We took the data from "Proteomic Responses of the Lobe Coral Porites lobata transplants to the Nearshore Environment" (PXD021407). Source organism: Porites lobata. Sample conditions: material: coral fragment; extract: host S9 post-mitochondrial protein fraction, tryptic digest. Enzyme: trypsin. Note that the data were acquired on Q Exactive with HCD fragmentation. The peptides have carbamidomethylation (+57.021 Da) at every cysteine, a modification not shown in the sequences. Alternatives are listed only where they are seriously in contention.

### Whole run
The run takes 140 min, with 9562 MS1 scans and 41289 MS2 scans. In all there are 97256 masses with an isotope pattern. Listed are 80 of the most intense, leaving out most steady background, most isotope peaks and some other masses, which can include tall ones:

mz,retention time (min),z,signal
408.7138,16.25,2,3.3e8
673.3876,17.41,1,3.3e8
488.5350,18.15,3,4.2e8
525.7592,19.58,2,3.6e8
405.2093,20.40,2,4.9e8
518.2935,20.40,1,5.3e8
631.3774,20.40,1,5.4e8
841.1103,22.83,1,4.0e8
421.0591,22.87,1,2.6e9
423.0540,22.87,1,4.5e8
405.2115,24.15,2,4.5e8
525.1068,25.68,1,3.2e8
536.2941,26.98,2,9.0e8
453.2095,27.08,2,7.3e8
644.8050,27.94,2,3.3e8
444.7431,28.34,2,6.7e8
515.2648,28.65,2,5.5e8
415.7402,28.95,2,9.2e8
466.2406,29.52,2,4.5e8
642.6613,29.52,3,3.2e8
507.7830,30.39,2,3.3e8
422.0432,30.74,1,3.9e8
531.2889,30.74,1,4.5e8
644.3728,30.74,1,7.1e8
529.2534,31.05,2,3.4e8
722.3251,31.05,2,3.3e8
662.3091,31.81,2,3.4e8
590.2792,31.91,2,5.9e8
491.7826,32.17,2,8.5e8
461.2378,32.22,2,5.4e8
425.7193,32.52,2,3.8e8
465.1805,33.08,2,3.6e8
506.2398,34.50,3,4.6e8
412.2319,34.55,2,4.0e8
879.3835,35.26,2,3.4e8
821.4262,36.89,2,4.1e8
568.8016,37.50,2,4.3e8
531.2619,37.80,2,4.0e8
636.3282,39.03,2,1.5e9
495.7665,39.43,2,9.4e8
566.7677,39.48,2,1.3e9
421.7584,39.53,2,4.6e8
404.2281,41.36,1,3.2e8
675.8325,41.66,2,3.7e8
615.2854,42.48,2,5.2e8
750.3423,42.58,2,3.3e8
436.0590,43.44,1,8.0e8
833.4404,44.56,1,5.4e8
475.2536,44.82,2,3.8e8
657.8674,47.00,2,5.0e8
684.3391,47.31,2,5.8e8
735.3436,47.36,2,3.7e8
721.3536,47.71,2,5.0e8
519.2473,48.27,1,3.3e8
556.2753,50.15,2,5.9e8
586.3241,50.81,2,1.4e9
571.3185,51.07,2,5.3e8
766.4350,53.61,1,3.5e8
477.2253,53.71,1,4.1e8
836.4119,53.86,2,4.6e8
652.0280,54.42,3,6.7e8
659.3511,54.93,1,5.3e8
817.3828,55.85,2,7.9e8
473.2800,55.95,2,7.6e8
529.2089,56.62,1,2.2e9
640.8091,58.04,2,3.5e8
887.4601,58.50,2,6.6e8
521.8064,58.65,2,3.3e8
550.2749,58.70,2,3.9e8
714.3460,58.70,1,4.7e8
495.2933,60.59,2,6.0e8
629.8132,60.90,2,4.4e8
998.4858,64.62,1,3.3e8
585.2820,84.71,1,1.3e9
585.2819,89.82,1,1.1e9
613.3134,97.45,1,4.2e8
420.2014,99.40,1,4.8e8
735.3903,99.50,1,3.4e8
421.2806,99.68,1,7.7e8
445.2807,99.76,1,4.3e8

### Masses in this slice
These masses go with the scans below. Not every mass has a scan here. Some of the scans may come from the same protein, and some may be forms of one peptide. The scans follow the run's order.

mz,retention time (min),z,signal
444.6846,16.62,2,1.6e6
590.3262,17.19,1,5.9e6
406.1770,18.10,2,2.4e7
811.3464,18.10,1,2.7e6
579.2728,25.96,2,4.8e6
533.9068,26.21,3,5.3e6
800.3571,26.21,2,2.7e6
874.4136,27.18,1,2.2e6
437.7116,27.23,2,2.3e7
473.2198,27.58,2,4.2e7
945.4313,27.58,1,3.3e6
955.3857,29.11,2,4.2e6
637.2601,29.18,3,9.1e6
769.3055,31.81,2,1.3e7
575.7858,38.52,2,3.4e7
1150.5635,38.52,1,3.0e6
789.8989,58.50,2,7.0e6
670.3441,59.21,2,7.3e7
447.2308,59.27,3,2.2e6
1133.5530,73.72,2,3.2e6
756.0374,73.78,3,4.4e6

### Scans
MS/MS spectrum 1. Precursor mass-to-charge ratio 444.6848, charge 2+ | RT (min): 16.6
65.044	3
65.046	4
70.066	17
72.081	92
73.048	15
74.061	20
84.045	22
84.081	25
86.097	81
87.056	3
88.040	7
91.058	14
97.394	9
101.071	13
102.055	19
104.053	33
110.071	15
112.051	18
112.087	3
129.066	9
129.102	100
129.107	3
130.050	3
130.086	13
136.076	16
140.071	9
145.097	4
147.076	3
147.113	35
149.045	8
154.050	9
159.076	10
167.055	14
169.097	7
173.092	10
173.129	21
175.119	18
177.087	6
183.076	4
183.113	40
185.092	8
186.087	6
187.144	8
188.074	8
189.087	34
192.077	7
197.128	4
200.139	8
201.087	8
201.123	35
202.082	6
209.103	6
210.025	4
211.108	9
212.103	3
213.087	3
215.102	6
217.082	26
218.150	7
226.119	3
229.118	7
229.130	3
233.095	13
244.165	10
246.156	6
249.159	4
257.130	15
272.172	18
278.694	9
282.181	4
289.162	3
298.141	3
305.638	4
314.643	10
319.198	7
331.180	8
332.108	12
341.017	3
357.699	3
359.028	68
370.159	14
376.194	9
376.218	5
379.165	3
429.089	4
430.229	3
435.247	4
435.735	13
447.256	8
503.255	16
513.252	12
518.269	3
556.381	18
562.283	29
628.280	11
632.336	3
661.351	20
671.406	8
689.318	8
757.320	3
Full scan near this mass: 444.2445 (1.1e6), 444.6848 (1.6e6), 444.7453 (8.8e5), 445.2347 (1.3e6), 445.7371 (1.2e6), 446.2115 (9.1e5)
Fragment assignments: 175.119 y1+ +R, 289.162 y2+ +N, 376.194 y3+ +S, 513.252 y4+ +H, 257.130 y4++, 628.280 y5+ +D, 314.643 y5++, 757.320 y6+ +E, 379.165 y6++, 305.638 y5-H2O++, 370.159 y6-H2O++, 233.095 a2+, 84.045 immonium E-H2O, 87.056 immonium N, 88.040 immonium D, 102.055 immonium E, 104.053 immonium M, 110.071 immonium H, 112.087 immonium R-NH3
Assignment: MEDHSNR, highly likely, 85%; none of these, less likely, 15%
Source protein: Histidine kinase/HSP90-like ATPase domain-containing protein (PLOB_00026159, A0ABN8NRC1)

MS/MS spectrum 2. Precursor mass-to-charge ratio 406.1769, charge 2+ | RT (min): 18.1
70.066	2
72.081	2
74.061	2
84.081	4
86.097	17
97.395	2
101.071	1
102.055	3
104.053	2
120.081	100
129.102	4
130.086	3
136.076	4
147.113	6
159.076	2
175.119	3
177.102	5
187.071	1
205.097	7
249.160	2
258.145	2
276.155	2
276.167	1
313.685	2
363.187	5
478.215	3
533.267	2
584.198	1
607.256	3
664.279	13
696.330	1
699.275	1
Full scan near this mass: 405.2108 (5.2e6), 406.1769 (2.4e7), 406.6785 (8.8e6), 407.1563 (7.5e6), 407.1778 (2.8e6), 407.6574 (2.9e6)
Fragment assignments: 147.113 y1+ +K, 276.155 y2+ +E, 363.187 y3+ +S, 478.215 y4+ +D, 607.256 y5+ +E, 664.279 y6+ +G, 205.097 b2+ +FG, 129.102 y1-H2O+, 130.086 y1-NH3+, 258.145 y2-H2O+, 177.102 a2+, 159.076 int(GE-CO), 187.071 int(GE), 84.081 immonium K-NH3, 102.055 immonium E, 120.081 immonium F
Assignment: FGEDSEK, almost certain, 99%
Source protein: Histidine kinase/HSP90-like ATPase domain-containing protein (PLOB_00026159, A0ABN8NRC1)

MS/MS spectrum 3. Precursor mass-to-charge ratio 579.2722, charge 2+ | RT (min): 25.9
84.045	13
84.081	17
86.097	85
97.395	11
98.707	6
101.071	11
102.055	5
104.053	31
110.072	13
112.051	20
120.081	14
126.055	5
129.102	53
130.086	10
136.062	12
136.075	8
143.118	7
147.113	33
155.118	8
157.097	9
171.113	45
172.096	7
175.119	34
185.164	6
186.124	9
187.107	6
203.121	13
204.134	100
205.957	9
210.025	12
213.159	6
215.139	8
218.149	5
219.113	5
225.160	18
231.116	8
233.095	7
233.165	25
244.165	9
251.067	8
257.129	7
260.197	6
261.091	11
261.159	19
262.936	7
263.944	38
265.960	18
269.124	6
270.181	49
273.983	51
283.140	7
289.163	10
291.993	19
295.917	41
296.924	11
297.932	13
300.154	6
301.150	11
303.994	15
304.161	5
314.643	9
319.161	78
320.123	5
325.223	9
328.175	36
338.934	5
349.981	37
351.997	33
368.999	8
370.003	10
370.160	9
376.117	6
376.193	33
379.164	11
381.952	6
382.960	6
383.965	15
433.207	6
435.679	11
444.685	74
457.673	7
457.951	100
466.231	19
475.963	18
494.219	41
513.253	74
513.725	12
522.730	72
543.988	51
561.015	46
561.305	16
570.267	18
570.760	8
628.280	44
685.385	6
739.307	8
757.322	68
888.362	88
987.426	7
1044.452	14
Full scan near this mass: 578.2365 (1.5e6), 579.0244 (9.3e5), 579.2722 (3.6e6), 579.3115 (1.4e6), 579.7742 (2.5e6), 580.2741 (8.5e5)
Relative to scan 1, this peptide measures about 269.17 Da heavier. Recurring here: scan 1's y1+, y2+, y3+, y4+, y5+, y5++, y6+ and y6++.
Fragment assignments: 175.119 y1+ +R, 289.163 y2+ +N, 376.193 y3+ +S, 513.253 y4+ +H, 628.280 y5+ +D, 314.643 y5++, 757.322 y6+ +E, 379.164 y6++, 888.362 y7+ +M, 444.685 y7++, 987.426 y8+ +V, 494.219 y8++, 1044.452 y9+ +G, 522.730 y9++, 171.113 b2+ +LG, 270.181 b3+ +V, 739.307 y6-H2O+, 370.160 y6-H2O++, 435.679 y7-H2O++, 513.725 y9-H2O++, 143.118 a2+, 570.267 precursor-H2O++, 570.760 precursor-NH3++, 129.102 int(GV-CO), 157.097 int(GV), 203.121 int(VM-CO), 231.116 int(VM), 233.095 int(ME-CO), 261.091 int(ME), 376.117 int(MED), 84.045 immonium E-H2O, 86.097 immonium L/I, 102.055 immonium E, 104.053 immonium M, 110.072 immonium H
Assignment: LGVMEDHSNR, almost certain, 99%
Source protein: Histidine kinase/HSP90-like ATPase domain-containing protein (PLOB_00026159, A0ABN8NRC1)

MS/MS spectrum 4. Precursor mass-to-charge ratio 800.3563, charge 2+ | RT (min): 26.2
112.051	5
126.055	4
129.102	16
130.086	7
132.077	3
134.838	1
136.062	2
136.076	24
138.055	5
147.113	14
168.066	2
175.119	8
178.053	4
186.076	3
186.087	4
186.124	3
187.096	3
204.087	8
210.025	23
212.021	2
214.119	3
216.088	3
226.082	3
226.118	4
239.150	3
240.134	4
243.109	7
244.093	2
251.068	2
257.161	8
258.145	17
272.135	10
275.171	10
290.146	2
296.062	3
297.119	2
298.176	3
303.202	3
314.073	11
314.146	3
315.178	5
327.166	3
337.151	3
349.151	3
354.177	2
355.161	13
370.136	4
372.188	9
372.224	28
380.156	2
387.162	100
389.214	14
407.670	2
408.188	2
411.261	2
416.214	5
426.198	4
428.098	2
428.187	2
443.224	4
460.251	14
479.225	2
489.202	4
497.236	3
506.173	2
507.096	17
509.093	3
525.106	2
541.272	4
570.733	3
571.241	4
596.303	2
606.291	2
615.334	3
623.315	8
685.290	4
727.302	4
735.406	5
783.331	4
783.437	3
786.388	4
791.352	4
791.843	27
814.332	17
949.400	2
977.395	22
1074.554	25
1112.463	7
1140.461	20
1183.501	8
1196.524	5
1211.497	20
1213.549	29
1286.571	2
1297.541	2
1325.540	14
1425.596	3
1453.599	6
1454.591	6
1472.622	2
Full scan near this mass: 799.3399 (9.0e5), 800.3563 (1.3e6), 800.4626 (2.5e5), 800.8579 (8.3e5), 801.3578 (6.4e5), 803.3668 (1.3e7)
Fragment assignments: 147.113 y1+ +K, 275.171 y2+ +Q, 389.214 y3+ +N, 460.251 y4+ +A, 623.315 y5+ +Y, 1213.549 y10+, 272.135 b2+ +RD, 387.162 b3+ +D, 571.241 b5+ +PS, 685.290 b6+ +N, 814.332 b7+ +E, 407.670 b7++, 977.395 b8+ +Y, 489.202 b8++, 1140.461 b9+ +Y, 570.733 b9++, 1211.497 b10+ +A, 1325.540 b11+ +N, 1453.599 b12+ +Q, 727.302 b12++, 129.102 y1-H2O+, 130.086 y1-NH3+, 257.161 y2-H2O+, 258.145 y2-NH3+, 372.188 y3-NH3+, 443.224 y4-NH3+, 606.291 y5-NH3+, 1196.524 y10-NH3+, 1425.596 y12-H2O+, 370.136 b3-NH3+, 949.400 a8+, 1112.463 a9+, 1183.501 a10+, 1297.541 a11+, 791.352 precursor-H2O++, 791.843 precursor-NH3++, 186.087 int(AN), 226.082 int(NE-H2O), 243.109 int(NQ), 244.093 int(NE), 314.146 int(ANQ), 349.151 int(YAN), 136.076 immonium Y, 1454.591 b12+ 13C
Assignment: RDDPSNEYYANQK, almost certain, 99%
Source protein: Histidine kinase/HSP90-like ATPase domain-containing protein (PLOB_00026159, A0ABN8NRC1)

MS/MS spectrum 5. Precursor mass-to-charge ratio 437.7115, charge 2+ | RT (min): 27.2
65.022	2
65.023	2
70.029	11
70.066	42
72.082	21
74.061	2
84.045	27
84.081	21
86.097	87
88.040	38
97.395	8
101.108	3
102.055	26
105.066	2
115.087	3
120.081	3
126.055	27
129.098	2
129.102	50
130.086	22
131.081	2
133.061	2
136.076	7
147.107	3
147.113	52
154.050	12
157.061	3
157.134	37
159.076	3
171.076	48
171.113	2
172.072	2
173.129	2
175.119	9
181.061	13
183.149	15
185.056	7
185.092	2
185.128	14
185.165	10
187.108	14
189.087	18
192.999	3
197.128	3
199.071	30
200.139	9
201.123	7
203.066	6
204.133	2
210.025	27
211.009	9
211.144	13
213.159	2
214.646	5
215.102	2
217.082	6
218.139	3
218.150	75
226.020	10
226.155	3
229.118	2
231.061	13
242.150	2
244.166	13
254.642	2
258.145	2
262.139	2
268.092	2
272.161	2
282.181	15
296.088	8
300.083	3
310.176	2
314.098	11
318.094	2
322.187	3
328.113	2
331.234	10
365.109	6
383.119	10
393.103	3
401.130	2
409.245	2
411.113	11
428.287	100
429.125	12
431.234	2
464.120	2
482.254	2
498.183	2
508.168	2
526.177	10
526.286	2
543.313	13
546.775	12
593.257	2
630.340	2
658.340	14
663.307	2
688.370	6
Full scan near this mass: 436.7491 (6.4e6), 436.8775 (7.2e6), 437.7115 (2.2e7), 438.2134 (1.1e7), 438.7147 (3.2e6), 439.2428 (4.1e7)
Fragment assignments: 147.113 y1+ +K, 218.150 y2+ +A, 331.234 y3+ +L, 428.287 y4+ +P, 214.646 y4++, 543.313 y5+ +D, 272.161 y5++, 658.340 y6+ +D, 217.082 b2+ +ES, 129.102 y1-H2O+, 130.086 y1-NH3+, 200.139 y2-H2O+, 201.123 y2-NH3+, 526.286 y5-NH3+, 199.071 b2-H2O+, 314.098 b3-H2O+, 429.125 b4-H2O+, 526.177 b5-H2O+, 102.055 a1+, 189.087 a2+, 157.134 int(LA-CO), 183.149 int(PL-CO), 185.056 int(SD-H2O), 185.128 int(LA), 203.066 int(SD), 211.144 int(PL), 231.061 int(DD), 282.181 int(PLA), 300.083 int(SDD-H2O), 318.094 int(SDD), 328.113 int(DDP), 70.066 immonium P, 84.045 immonium E-H2O, 84.081 immonium K-NH3, 86.097 immonium L/I, 88.040 immonium D, 101.108 immonium K
Assignment: ESDDPLAK, almost certain, 99%
Source protein: Histidine kinase/HSP90-like ATPase domain-containing protein (PLOB_00026159, A0ABN8NRC1)

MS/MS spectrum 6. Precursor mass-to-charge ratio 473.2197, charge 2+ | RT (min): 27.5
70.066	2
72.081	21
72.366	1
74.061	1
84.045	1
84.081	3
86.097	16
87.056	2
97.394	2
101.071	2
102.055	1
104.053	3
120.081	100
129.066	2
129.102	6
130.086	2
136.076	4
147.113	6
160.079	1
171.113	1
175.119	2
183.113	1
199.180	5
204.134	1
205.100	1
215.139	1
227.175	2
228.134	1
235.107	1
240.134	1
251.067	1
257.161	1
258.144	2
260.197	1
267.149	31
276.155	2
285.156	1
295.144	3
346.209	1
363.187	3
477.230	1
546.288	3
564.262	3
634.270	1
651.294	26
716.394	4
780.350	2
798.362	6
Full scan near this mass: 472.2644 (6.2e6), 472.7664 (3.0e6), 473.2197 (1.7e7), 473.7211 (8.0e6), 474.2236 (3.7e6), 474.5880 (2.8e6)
Fragment assignments: 147.113 y1+ +K, 276.155 y2+ +E, 363.187 y3+ +S, 477.230 y4+ +N, 564.262 y5+ +S, 651.294 y6+ +S, 798.362 y7+ +F, 295.144 b2+ +FF, 129.102 y1-H2O+, 130.086 y1-NH3+, 258.144 y2-H2O+, 634.270 y6-NH3+, 780.350 y7-H2O+, 267.149 a2+, 235.107 int(FS), 84.045 immonium E-H2O, 84.081 immonium K-NH3, 87.056 immonium N, 102.055 immonium E, 120.081 immonium F
Assignment: FFSSNSEK, almost certain, 99%
Source protein: Histidine kinase/HSP90-like ATPase domain-containing protein (PLOB_00026159, A0ABN8NRC1)

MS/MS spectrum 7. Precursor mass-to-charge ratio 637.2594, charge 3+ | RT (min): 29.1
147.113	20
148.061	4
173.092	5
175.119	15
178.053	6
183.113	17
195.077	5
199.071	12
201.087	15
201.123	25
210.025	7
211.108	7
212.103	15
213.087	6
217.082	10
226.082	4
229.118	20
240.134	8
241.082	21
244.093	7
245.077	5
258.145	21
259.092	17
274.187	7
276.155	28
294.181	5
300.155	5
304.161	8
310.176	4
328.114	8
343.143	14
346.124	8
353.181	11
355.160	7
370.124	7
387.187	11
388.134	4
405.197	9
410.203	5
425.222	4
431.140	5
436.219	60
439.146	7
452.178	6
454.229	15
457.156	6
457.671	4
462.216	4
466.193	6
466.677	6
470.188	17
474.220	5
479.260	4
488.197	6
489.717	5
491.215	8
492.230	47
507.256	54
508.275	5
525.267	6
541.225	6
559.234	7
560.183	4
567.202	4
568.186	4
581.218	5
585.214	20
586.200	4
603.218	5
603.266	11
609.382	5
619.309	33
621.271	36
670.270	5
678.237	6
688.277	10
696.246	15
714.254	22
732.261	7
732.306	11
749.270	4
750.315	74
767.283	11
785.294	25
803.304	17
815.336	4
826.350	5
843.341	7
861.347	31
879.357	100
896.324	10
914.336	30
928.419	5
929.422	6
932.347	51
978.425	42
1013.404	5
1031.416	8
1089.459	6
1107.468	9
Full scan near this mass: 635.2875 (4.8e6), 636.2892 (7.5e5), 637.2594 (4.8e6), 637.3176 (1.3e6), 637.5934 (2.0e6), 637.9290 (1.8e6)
Fragment assignments: 147.113 y1+ +K, 276.155 y2+ +E, 405.197 y3+ +E, 492.230 y4+ +S, 621.271 y5+ +E, 750.315 y6+ +E, 879.357 y7+ +E, 978.425 y8+ +V, 489.717 y8++, 1107.468 y9+ +E, 245.077 b2+ +ED, 488.197 b4+ +KD, 732.261 b6+ +DE, 803.304 b7+ +A, 932.347 b8+ +E, 466.677 b8++, 1031.416 b9+ +V, 258.145 y2-H2O+, 387.187 y3-H2O+, 474.220 y4-H2O+, 603.266 y5-H2O+, 732.306 y6-H2O+, 861.347 y7-H2O+, 1089.459 y9-H2O+, 355.160 b3-H2O+, 470.188 b4-H2O+, 585.214 b5-H2O+, 586.200 b5-NH3+, 714.254 b6-H2O+, 785.294 b7-H2O+, 914.336 b8-H2O+, 457.671 b8-H2O++, 1013.404 b9-H2O+, 217.082 a2+, 173.092 int(EA-CO), 201.087 int(EA), 201.123 int(EV-CO), 211.108 int(EV-H2O), 229.118 int(EV), 241.082 int(EE-H2O), 259.092 int(EE), 300.155 int(AEV), 328.114 int(EES-H2O), 346.124 int(EES), 370.124 int(EEE-H2O), 388.134 int(EEE), 431.140 int(DDEA)
Assignment: EDKDDEAEVEEESEEK, almost certain, 99%
Source protein: Histidine kinase/HSP90-like ATPase domain-containing protein (PLOB_00026159, A0ABN8NRC1)

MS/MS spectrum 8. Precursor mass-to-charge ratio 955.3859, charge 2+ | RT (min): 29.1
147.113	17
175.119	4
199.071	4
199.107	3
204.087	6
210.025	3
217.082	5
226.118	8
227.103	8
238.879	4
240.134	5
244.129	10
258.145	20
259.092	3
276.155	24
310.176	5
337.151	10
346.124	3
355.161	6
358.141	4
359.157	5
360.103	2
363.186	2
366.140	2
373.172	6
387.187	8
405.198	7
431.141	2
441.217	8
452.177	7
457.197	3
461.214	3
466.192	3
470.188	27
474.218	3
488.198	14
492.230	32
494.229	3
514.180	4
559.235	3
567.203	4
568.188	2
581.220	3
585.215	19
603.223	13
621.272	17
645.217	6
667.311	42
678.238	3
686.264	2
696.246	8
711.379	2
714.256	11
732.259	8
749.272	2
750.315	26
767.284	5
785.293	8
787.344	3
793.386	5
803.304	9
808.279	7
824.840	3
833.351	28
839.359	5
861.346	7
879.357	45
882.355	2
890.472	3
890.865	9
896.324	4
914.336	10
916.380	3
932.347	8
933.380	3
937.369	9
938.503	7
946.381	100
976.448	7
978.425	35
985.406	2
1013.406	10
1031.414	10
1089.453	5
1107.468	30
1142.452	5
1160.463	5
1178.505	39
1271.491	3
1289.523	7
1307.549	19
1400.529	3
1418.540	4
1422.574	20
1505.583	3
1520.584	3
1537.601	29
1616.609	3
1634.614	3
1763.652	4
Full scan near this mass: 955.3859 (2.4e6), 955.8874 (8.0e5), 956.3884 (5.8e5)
Same neutral mass as scan 7, in a different charge state and at about the same time. The peaks in common include scan 7's y2+, y3+, y4+, y5+, y6+, y7+, y8+ and y9+.
Fragment assignments: 147.113 y1+ +K, 276.155 y2+ +E, 405.198 y3+ +E, 492.230 y4+ +S, 621.272 y5+ +E, 750.315 y6+ +E, 879.357 y7+ +E, 978.425 y8+ +V, 1107.468 y9+ +E, 1178.505 y10+ +A, 1307.549 y11+ +E, 1422.574 y12+ +D, 1537.601 y13+ +D, 833.351 y14++ +K, 890.865 y15++ +D, 373.172 b3+ +EDK, 488.198 b4+ +D, 603.223 b5+ +D, 803.304 b7+ +EA, 932.347 b8+ +E, 1031.414 b9+ +V, 1160.463 b10+ +E, 1418.540 b12+ +EE, 1505.583 b13+ +S, 1634.614 b14+ +E, 1763.652 b15+ +E, 258.145 y2-H2O+, 387.187 y3-H2O+, 474.218 y4-H2O+, 861.346 y7-H2O+, 1089.453 y9-H2O+, 1520.584 y13-NH3+, 824.840 y14-NH3++, 882.355 y15-NH3++, 355.161 b3-H2O+, 470.188 b4-H2O+, 585.215 b5-H2O+, 714.256 b6-H2O+, 785.293 b7-H2O+, 914.336 b8-H2O+, 1013.406 b9-H2O+, 1142.452 b10-H2O+, 1271.491 b11-H2O+, 1400.529 b12-H2O+, 1616.609 b14-H2O+, 217.082 a2+, 946.381 precursor-H2O++, 244.129 int(DK), 259.092 int(EE), 346.124 int(EES), 359.157 int(DKD), 360.103 int(DDE), 431.141 int(DDEA)
Assignment: EDKDDEAEVEEESEEK, almost certain, 99%
Source protein: Histidine kinase/HSP90-like ATPase domain-containing protein (PLOB_00026159, A0ABN8NRC1)

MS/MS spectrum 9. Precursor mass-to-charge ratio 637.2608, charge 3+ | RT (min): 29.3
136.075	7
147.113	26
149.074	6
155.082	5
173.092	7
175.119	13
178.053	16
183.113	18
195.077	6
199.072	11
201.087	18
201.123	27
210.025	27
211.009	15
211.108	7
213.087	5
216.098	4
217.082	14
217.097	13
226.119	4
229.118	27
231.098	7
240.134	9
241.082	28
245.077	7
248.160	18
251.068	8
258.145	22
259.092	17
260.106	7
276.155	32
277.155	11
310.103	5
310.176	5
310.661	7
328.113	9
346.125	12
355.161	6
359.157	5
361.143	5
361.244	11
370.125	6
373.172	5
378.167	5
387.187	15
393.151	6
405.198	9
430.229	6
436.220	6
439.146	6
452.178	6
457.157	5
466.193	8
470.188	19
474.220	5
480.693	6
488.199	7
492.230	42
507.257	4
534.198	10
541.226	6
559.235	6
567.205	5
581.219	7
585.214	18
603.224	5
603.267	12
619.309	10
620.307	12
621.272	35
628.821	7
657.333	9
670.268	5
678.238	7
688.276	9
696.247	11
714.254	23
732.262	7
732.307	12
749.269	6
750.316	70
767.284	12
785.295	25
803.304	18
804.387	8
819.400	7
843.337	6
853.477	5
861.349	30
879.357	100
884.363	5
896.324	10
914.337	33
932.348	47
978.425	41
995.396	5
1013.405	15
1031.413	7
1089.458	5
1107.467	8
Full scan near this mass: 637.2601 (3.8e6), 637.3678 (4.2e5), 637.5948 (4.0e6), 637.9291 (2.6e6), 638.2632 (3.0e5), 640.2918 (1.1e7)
The same neutral mass as scan 8, at another charge and at about the same time. Shared peaks include that scan's y2+, y3+, y4+, y5+, y6+, y7+, y8+ and y9+.
Fragment assignments: 147.113 y1+ +K, 276.155 y2+ +E, 405.198 y3+ +E, 492.230 y4+ +S, 621.272 y5+ +E, 750.316 y6+ +E, 879.357 y7+ +E, 978.425 y8+ +V, 1107.467 y9+ +E, 245.077 b2+ +ED, 373.172 b3+ +K, 488.199 b4+ +D, 603.224 b5+ +D, 732.262 b6+ +E, 803.304 b7+ +A, 932.348 b8+ +E, 1031.413 b9+ +V, 258.145 y2-H2O+, 387.187 y3-H2O+, 474.220 y4-H2O+, 603.267 y5-H2O+, 732.307 y6-H2O+, 861.349 y7-H2O+, 1089.458 y9-H2O+, 355.161 b3-H2O+, 470.188 b4-H2O+, 585.214 b5-H2O+, 714.254 b6-H2O+, 785.295 b7-H2O+, 393.151 b7-H2O++, 914.337 b8-H2O+, 1013.405 b9-H2O+, 217.082 a2+, 173.092 int(EA-CO), 201.087 int(EA), 201.123 int(EV-CO), 211.108 int(EV-H2O), 229.118 int(EV), 231.098 int(EE-CO), 241.082 int(EE-H2O), 259.092 int(EE), 328.113 int(EES-H2O), 346.125 int(EES), 359.157 int(DKD)
Assignment: EDKDDEAEVEEESEEK, almost certain, 99%
Source protein: Histidine kinase/HSP90-like ATPase domain-containing protein (PLOB_00026159, A0ABN8NRC1)

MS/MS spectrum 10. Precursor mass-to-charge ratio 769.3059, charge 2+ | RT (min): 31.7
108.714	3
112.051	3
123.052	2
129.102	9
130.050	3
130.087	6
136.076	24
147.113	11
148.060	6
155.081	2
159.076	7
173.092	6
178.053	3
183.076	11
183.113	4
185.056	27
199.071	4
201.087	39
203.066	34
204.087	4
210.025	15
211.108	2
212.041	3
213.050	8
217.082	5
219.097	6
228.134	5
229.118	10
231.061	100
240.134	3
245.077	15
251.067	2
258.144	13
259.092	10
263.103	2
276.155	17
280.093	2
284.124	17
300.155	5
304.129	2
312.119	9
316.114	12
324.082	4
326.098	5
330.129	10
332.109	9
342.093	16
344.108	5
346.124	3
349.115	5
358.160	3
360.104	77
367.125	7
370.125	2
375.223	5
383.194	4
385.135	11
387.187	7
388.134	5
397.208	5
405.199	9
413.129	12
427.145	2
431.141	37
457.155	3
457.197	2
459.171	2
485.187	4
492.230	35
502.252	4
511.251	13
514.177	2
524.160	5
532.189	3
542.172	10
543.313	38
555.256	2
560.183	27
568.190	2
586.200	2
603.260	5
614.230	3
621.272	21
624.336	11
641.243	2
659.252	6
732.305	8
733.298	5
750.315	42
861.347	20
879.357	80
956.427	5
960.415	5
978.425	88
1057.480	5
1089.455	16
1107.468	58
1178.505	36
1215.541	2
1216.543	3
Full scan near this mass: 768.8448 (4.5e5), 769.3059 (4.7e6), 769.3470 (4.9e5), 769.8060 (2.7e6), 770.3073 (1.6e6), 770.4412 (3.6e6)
Relative to scan 7, this peptide measures about 372.16 Da lighter. Shared peaks include that scan's y2+, y3+, y4+, y5+, y6+, y7+, y8+ and y9+. Moved by the same mass: scan 7's b6+ to 360.104 (b3+ here), b7+ to 431.141 (b4+ here), b8+ to 560.183 (b5+ here), b9+ to 659.252 (b6+ here).
Fragment assignments: 147.113 y1+ +K, 276.155 y2+ +E, 405.199 y3+ +E, 492.230 y4+ +S, 621.272 y5+ +E, 750.315 y6+ +E, 879.357 y7+ +E, 978.425 y8+ +V, 1107.468 y9+ +E, 1178.505 y10+ +A, 231.061 b2+ +DD, 360.104 b3+ +E, 431.141 b4+ +A, 560.183 b5+ +E, 659.252 b6+ +V, 129.102 y1-H2O+, 130.087 y1-NH3+, 258.144 y2-H2O+, 387.187 y3-H2O+, 603.260 y5-H2O+, 732.305 y6-H2O+, 861.347 y7-H2O+, 960.415 y8-H2O+, 1089.455 y9-H2O+, 213.050 b2-H2O+, 342.093 b3-H2O+, 413.129 b4-H2O+, 542.172 b5-H2O+, 641.243 b6-H2O+, 203.066 a2+, 332.109 a3+, 532.189 a5+, 173.092 int(EA-CO), 183.076 int(EA-H2O), 199.071 int(ES-H2O), 201.087 int(EA), 211.108 int(EV-H2O), 217.082 int(ES), 229.118 int(EV), 245.077 int(DE), 259.092 int(EE), 300.155 int(AEV), 312.119 int(EAE-H2O), 316.114 int(DEA), 330.129 int(EAE), 346.124 int(EES), 358.160 int(EVE), 370.125 int(EEE-H2O), 388.134 int(EEE)
Assignment: DDEAEVEEESEEK, almost certain, 99%
Source protein: Histidine kinase/HSP90-like ATPase domain-containing protein (PLOB_00026159, A0ABN8NRC1)

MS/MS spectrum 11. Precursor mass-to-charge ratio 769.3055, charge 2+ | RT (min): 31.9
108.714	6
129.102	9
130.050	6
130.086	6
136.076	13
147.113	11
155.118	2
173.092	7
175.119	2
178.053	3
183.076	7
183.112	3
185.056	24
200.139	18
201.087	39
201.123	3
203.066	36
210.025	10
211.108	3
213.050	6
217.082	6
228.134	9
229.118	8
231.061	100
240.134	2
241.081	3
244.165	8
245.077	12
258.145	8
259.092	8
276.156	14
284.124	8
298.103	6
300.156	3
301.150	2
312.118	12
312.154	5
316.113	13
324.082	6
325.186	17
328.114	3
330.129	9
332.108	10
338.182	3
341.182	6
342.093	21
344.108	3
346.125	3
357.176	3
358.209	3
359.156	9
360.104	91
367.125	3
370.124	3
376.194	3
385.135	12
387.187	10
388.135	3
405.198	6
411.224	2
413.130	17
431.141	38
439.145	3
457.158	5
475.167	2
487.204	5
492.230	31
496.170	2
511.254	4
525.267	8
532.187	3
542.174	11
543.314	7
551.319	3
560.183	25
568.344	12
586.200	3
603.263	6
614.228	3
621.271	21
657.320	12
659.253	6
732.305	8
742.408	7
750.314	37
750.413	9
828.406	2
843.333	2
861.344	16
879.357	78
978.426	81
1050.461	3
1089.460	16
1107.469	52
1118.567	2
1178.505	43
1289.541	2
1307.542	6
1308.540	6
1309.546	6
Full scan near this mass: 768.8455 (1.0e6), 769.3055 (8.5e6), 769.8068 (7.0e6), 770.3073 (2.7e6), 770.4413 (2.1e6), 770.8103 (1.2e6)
Same precursor as scan 10 and at about the same time. Shared peaks include scan 10's y3+, y4+, y5+, y6+, y7+, y8+, y9+ and y10+.
Fragment assignments: 147.113 y1+ +K, 276.156 y2+ +E, 405.198 y3+ +E, 492.230 y4+ +S, 621.271 y5+ +E, 750.314 y6+ +E, 879.357 y7+ +E, 978.426 y8+ +V, 1107.469 y9+ +E, 1178.505 y10+ +A, 1307.542 y11+ +E, 231.061 b2+ +DD, 360.104 b3+ +E, 431.141 b4+ +A, 560.183 b5+ +E, 659.253 b6+ +V, 129.102 y1-H2O+, 130.086 y1-NH3+, 258.145 y2-H2O+, 387.187 y3-H2O+, 603.263 y5-H2O+, 732.305 y6-H2O+, 861.344 y7-H2O+, 1089.460 y9-H2O+, 1289.541 y11-H2O+, 213.050 b2-H2O+, 342.093 b3-H2O+, 413.130 b4-H2O+, 542.174 b5-H2O+, 203.066 a2+, 332.108 a3+, 532.187 a5+, 173.092 int(EA-CO), 183.076 int(EA-H2O), 201.087 int(EA), 201.123 int(EV-CO), 211.108 int(EV-H2O), 217.082 int(ES), 229.118 int(EV), 241.081 int(EE-H2O), 245.077 int(DE), 259.092 int(EE), 298.103 int(DEA-H2O), 300.156 int(AEV), 312.118 int(EAE-H2O), 316.113 int(DEA), 328.114 int(EES-H2O), 330.129 int(EAE), 346.125 int(EES), 370.124 int(EEE-H2O), 388.135 int(EEE), 475.167 int(EEES), 487.204 int(EVEE), 1308.540 y11+ 13C, 1309.546 y11+ 13C2
Assignment: DDEAEVEEESEEK, almost certain, 99%
Source protein: Histidine kinase/HSP90-like ATPase domain-containing protein (PLOB_00026159, A0ABN8NRC1)

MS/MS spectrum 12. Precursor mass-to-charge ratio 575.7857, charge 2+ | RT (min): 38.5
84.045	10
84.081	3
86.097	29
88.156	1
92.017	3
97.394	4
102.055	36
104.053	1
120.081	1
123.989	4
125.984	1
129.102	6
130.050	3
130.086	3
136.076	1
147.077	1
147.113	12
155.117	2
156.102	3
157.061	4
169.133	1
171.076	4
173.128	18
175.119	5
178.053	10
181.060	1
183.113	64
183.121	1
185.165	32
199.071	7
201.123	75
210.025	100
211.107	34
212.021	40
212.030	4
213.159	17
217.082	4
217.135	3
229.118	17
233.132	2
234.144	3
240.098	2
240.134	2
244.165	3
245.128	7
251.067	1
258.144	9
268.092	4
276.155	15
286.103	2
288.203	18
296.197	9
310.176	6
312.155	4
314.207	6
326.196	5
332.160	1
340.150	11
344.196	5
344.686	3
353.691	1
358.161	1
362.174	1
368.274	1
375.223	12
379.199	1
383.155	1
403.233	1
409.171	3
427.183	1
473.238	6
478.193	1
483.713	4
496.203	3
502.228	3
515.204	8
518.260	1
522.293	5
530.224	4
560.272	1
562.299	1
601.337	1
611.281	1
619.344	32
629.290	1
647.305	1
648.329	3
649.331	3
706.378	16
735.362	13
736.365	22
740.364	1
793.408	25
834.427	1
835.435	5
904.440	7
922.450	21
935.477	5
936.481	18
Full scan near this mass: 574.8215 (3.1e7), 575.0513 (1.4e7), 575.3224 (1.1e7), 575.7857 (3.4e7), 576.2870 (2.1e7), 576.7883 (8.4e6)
Fragment assignments: 147.113 y1+ +K, 276.155 y2+ +E, 375.223 y3+ +V, 522.293 y4+ +F, 619.344 y5+ +P, 310.176 y5++, 706.378 y6+ +S, 353.691 y6++, 793.408 y7+ +S, 922.450 y8+ +E, 229.118 b2+ +EV, 358.161 b3+ +E, 129.102 y1-H2O+, 130.086 y1-NH3+, 258.144 y2-H2O+, 601.337 y5-H2O+, 344.686 y6-H2O++, 904.440 y8-H2O+, 211.107 b2-H2O+, 340.150 b3-H2O+, 427.183 b4-H2O+, 102.055 a1+, 201.123 a2+, 332.160 int(SPF), 344.196 int(PFV), 473.238 int(PFVE), 84.045 immonium E-H2O, 84.081 immonium K-NH3, 120.081 immonium F
Assignment: EVESSPFVEK, almost certain, 99%
Source protein: Histidine kinase/HSP90-like ATPase domain-containing protein (PLOB_00026159, A0ABN8NRC1)
Apparently also in the isolation window: LVTVSSGTDIR/2 at m/z 574.32, with 175.119 y1+, 213.159 b2+, 288.203 y2+, 314.207 b3+, 403.233 y3+, 648.329 y6+, 735.362 y7+, 834.427 y8+, 935.477 y9+

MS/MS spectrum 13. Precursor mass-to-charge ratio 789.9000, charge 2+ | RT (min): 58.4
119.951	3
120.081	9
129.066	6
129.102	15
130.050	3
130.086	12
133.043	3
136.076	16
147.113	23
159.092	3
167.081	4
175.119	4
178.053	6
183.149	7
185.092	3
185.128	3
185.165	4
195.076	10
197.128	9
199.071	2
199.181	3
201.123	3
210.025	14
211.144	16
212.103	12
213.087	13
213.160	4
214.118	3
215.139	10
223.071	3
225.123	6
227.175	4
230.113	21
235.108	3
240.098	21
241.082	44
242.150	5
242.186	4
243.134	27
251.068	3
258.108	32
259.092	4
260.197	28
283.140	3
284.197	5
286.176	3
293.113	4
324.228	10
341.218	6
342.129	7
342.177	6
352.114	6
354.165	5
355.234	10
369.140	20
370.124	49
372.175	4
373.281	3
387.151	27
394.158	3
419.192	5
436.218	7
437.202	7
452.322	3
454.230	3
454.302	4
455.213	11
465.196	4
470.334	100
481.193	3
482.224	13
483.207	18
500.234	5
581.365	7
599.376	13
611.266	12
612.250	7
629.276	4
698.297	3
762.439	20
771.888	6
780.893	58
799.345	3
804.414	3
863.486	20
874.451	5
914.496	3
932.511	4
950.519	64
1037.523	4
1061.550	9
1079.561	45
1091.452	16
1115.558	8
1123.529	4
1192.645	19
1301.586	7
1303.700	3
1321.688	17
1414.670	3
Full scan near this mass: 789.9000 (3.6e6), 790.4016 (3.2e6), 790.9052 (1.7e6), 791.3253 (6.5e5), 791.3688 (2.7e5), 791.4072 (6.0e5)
Fragment assignments: 147.113 y1+ +K, 260.197 y2+ +L, 373.281 y3+ +L, 470.334 y4+ +P, 599.376 y5+ +E, 762.439 y6+ +Y, 863.486 y7+ +T, 950.519 y8+ +S, 1079.561 y9+ +E, 1192.645 y10+ +L, 1321.688 y11+ +E, 258.108 b2+ +QE, 387.151 b3+ +E, 500.234 b4+ +L, 629.276 b5+ +E, 129.102 y1-H2O+, 130.086 y1-NH3+, 242.186 y2-H2O+, 452.322 y4-H2O+, 581.365 y5-H2O+, 932.511 y8-H2O+, 1061.550 y9-H2O+, 240.098 b2-H2O+, 241.082 b2-NH3+, 369.140 b3-H2O+, 370.124 b3-NH3+, 482.224 b4-H2O+, 483.207 b4-NH3+, 611.266 b5-H2O+, 612.250 b5-NH3+, 698.297 b6-H2O+, 799.345 b7-H2O+, 1091.452 b9-H2O+, 1301.586 b11-H2O+, 1414.670 b12-H2O+, 230.113 a2+, 780.893 precursor-H2O++, 183.149 int(PL-CO), 199.181 int(LL-CO), 211.144 int(PL), 215.139 int(EL-CO), 225.123 int(EL-H2O), 227.175 int(LL), 243.134 int(EL), 259.092 int(EE), 293.113 int(YE), 324.228 int(PLL), 354.165 int(EEL-H2O), 372.175 int(EEL), 394.158 int(TYE), 481.193 int(ESTY), 136.076 immonium Y
Assignment: QEELESTYEPLLK, almost certain, 99%
Source protein: Histidine kinase/HSP90-like ATPase domain-containing protein (PLOB_00026159, A0ABN8NRC1)

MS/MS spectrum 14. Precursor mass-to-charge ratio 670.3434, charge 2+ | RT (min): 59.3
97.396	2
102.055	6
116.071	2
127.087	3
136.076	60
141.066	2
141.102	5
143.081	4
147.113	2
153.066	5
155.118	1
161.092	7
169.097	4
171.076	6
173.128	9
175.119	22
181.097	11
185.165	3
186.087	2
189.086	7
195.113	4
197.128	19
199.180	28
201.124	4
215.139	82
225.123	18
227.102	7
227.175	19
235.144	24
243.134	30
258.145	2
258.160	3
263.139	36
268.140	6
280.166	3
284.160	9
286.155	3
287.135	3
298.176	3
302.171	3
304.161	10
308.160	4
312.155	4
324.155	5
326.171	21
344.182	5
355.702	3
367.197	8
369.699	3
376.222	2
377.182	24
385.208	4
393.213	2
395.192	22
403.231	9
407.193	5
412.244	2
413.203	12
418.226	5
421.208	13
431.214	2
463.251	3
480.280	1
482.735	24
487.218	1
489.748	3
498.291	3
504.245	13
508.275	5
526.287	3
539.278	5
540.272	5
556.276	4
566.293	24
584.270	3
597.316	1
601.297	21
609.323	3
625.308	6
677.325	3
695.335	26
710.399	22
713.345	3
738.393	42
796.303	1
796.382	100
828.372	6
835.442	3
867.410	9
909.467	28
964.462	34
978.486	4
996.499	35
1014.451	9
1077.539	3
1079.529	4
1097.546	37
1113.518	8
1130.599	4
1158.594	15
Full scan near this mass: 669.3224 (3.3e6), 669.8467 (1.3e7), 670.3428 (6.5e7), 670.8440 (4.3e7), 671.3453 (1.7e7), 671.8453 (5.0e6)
Fragment assignments: 175.119 y1+ +R, 304.161 y2+ +E, 403.231 y3+ +V, 566.293 y4+ +Y, 695.335 y5+ +E, 796.382 y6+ +T, 909.467 y7+ +L, 996.499 y8+ +S, 1097.546 y9+ +T, 243.134 b2+ +EL, 344.182 b3+ +T, 431.214 b4+ +S, 287.135 y2-NH3+, 677.325 y5-H2O+, 978.486 y8-H2O+, 489.748 y8-H2O++, 1079.529 y9-H2O+, 540.272 y9-H2O++, 225.123 b2-H2O+, 326.171 b3-H2O+, 413.203 b4-H2O+, 526.287 b5-H2O+, 102.055 a1+, 215.139 a2+, 161.092 int(TS-CO), 171.076 int(TS-H2O), 173.128 int(SL-CO), 189.086 int(TS), 201.124 int(SL), 235.144 int(YV-CO), 263.139 int(YV), 284.160 int(LTS-H2O), 302.171 int(LTS), 136.076 immonium Y
Assignment: ELTSLTEYVER, almost certain, 99%
Source protein: Histidine kinase/HSP90-like ATPase domain-containing protein (PLOB_00026159, A0ABN8NRC1)

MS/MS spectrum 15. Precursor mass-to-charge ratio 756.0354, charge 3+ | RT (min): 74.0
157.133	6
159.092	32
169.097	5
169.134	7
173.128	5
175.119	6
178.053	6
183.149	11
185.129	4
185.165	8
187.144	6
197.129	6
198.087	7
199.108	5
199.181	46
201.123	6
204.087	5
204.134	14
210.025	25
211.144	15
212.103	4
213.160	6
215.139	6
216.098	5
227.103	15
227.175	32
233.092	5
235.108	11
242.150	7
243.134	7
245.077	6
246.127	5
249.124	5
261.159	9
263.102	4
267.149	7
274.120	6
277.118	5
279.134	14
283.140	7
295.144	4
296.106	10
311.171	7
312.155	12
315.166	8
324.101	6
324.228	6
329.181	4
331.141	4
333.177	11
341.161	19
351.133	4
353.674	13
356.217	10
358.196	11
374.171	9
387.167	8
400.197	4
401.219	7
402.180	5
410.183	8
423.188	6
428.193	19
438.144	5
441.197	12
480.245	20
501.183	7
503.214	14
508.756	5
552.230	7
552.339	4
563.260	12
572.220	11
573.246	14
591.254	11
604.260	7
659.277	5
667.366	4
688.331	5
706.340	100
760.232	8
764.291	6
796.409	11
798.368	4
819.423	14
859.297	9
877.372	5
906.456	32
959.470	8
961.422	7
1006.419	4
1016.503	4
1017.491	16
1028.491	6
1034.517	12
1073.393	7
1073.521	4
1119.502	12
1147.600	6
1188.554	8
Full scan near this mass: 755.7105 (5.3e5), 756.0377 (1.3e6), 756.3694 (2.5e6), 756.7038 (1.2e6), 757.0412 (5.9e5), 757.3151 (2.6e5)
Fragment assignments: 204.134 y2+ +GK, 333.177 y3+ +E, 480.245 y4+ +F, 706.340 y6+ +PE, 353.674 y6++, 819.423 y7+ +L, 906.456 y8+ +S, 1034.517 y9+ +Q, 1147.600 y10+ +I, 227.175 b2+ +LI, 356.217 b3+ +E, 552.339 b5+ +PV, 667.366 b6+ +D, 796.409 b7+ +E, 959.470 b8+ +Y, 1119.502 b9+ +C, 315.166 y3-H2O+, 688.331 y6-H2O+, 1016.503 y9-H2O+, 1017.491 y9-NH3+, 508.756 y9-H2O++, 199.181 a2+, 311.171 int(IQS-H2O), 312.155 int(PVD), 329.181 int(IQS), 374.171 int(PEF), 402.180 int(CIQ), 441.197 int(EPVD), 503.214 int(PEFE), 604.260 int(PVDEY), 764.291 int(PVDEYC)
Assignment: LIEPVDEYCIQSLPEFEGK, almost certain, 99%
Source protein: Histidine kinase/HSP90-like ATPase domain-containing protein (PLOB_00026159, A0ABN8NRC1)

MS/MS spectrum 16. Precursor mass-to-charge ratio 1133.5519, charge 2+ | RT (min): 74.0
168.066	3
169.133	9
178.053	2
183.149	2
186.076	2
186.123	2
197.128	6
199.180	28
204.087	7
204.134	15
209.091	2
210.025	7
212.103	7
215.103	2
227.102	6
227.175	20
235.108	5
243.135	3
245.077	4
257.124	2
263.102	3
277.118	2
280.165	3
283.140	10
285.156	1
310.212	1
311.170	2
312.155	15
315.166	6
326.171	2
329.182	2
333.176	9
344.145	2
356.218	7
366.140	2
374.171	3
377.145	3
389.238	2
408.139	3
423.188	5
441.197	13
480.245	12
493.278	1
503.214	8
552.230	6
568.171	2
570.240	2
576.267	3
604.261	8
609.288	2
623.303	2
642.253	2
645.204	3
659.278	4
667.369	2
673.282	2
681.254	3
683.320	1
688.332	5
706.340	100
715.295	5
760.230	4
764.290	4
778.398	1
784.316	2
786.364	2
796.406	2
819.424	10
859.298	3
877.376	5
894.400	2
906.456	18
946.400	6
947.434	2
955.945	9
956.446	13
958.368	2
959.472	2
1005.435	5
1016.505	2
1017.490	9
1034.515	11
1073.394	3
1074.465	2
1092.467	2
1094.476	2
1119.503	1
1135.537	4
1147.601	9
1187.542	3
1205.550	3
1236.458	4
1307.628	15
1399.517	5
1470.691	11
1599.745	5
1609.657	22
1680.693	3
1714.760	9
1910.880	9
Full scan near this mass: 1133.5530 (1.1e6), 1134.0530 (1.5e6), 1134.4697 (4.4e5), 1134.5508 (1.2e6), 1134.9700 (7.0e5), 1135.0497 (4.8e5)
Same neutral mass as scan 15, in a different charge state and at about the same time. Recurring here: that scan's y2+, y3+, y4+, y6+, y7+, y8+, y9+ and y10+.
Fragment assignments: 204.134 y2+ +GK, 333.176 y3+ +E, 480.245 y4+ +F, 609.288 y5+ +E, 706.340 y6+ +P, 819.424 y7+ +L, 906.456 y8+ +S, 1034.515 y9+ +Q, 1147.601 y10+ +I, 1307.628 y11+ +C, 1470.691 y12+ +Y, 1599.745 y13+ +E, 1714.760 y14+ +D, 1910.880 y16+ +PV, 955.945 y16++, 227.175 b2+ +LI, 356.218 b3+ +E, 667.369 b6+ +PVD, 796.406 b7+ +E, 959.472 b8+ +Y, 1119.503 b9+ +C, 186.123 y2-H2O+, 315.166 y3-H2O+, 688.332 y6-H2O+, 1016.505 y9-H2O+, 1017.490 y9-NH3+, 947.434 y16-NH3++, 778.398 b7-H2O+, 199.180 a2+, 169.133 int(PV-CO), 197.128 int(PV), 209.091 int(EP-H2O), 215.103 int(VD), 227.102 int(EP), 243.135 int(IE), 245.077 int(DE), 277.118 int(EF), 311.170 int(IQS-H2O), 312.155 int(PVD), 326.171 int(EPV), 329.182 int(IQS), 344.145 int(VDE), 374.171 int(PEF), 408.139 int(DEY), 441.197 int(EPVD), 503.214 int(PEFE), 568.171 int(DEYC), 604.261 int(PVDEY), 764.290 int(PVDEYC), 956.446 y16++ 13C
Assignment: LIEPVDEYCIQSLPEFEGK, almost certain, 99%
Source protein: Histidine kinase/HSP90-like ATPase domain-containing protein (PLOB_00026159, A0ABN8NRC1)

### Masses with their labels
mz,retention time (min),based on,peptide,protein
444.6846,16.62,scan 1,MEDHSNR,Histidine kinase/HSP90-like ATPase domain-containing protein (A0ABN8NRC1)
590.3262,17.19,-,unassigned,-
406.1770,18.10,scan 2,FGEDSEK,Histidine kinase/HSP90-like ATPase domain-containing protein (A0ABN8NRC1)
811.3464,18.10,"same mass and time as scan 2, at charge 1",FGEDSEK,Histidine kinase/HSP90-like ATPase domain-containing protein (A0ABN8NRC1)
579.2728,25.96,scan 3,LGVMEDHSNR,Histidine kinase/HSP90-like ATPase domain-containing protein (A0ABN8NRC1)
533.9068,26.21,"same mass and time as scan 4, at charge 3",RDDPSNEYYANQK,Histidine kinase/HSP90-like ATPase domain-containing protein (A0ABN8NRC1)
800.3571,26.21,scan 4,RDDPSNEYYANQK,Histidine kinase/HSP90-like ATPase domain-containing protein (A0ABN8NRC1)
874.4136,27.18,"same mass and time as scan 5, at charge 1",ESDDPLAK,Histidine kinase/HSP90-like ATPase domain-containing protein (A0ABN8NRC1)
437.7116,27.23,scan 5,ESDDPLAK,Histidine kinase/HSP90-like ATPase domain-containing protein (A0ABN8NRC1)
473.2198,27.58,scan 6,FFSSNSEK,Histidine kinase/HSP90-like ATPase domain-containing protein (A0ABN8NRC1)
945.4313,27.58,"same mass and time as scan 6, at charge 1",FFSSNSEK,Histidine kinase/HSP90-like ATPase domain-containing protein (A0ABN8NRC1)
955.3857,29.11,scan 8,EDKDDEAEVEEESEEK,Histidine kinase/HSP90-like ATPase domain-containing protein (A0ABN8NRC1)
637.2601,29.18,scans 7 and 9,EDKDDEAEVEEESEEK,Histidine kinase/HSP90-like ATPase domain-containing protein (A0ABN8NRC1)
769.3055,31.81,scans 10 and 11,DDEAEVEEESEEK,Histidine kinase/HSP90-like ATPase domain-containing protein (A0ABN8NRC1)
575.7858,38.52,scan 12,EVESSPFVEK,Histidine kinase/HSP90-like ATPase domain-containing protein (A0ABN8NRC1)
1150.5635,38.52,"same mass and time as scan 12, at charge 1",EVESSPFVEK,Histidine kinase/HSP90-like ATPase domain-containing protein (A0ABN8NRC1)
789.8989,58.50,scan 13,QEELESTYEPLLK,Histidine kinase/HSP90-like ATPase domain-containing protein (A0ABN8NRC1)
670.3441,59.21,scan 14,ELTSLTEYVER,Histidine kinase/HSP90-like ATPase domain-containing protein (A0ABN8NRC1)
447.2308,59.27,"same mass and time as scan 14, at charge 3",ELTSLTEYVER,Histidine kinase/HSP90-like ATPase domain-containing protein (A0ABN8NRC1)
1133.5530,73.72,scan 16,LIEPVDEYCIQSLPEFEGK,Histidine kinase/HSP90-like ATPase domain-containing protein (A0ABN8NRC1)
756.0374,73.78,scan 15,LIEPVDEYCIQSLPEFEGK,Histidine kinase/HSP90-like ATPase domain-containing protein (A0ABN8NRC1)

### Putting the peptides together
- Scans 1, 2, 3, 4, 5, 6, 7, 8, 9, 10, 11, 12, 13, 14, 15 and 16: 12 peptides of Histidine kinase/HSP90-like ATPase domain-containing protein (PLOB_00026159, A0ABN8NRC1). These scans cover residues 380-395, 443-450, 571-580, 589-607, 625-634, 645-663, 675-681, 686-698 and 748-760 of its 896 residues.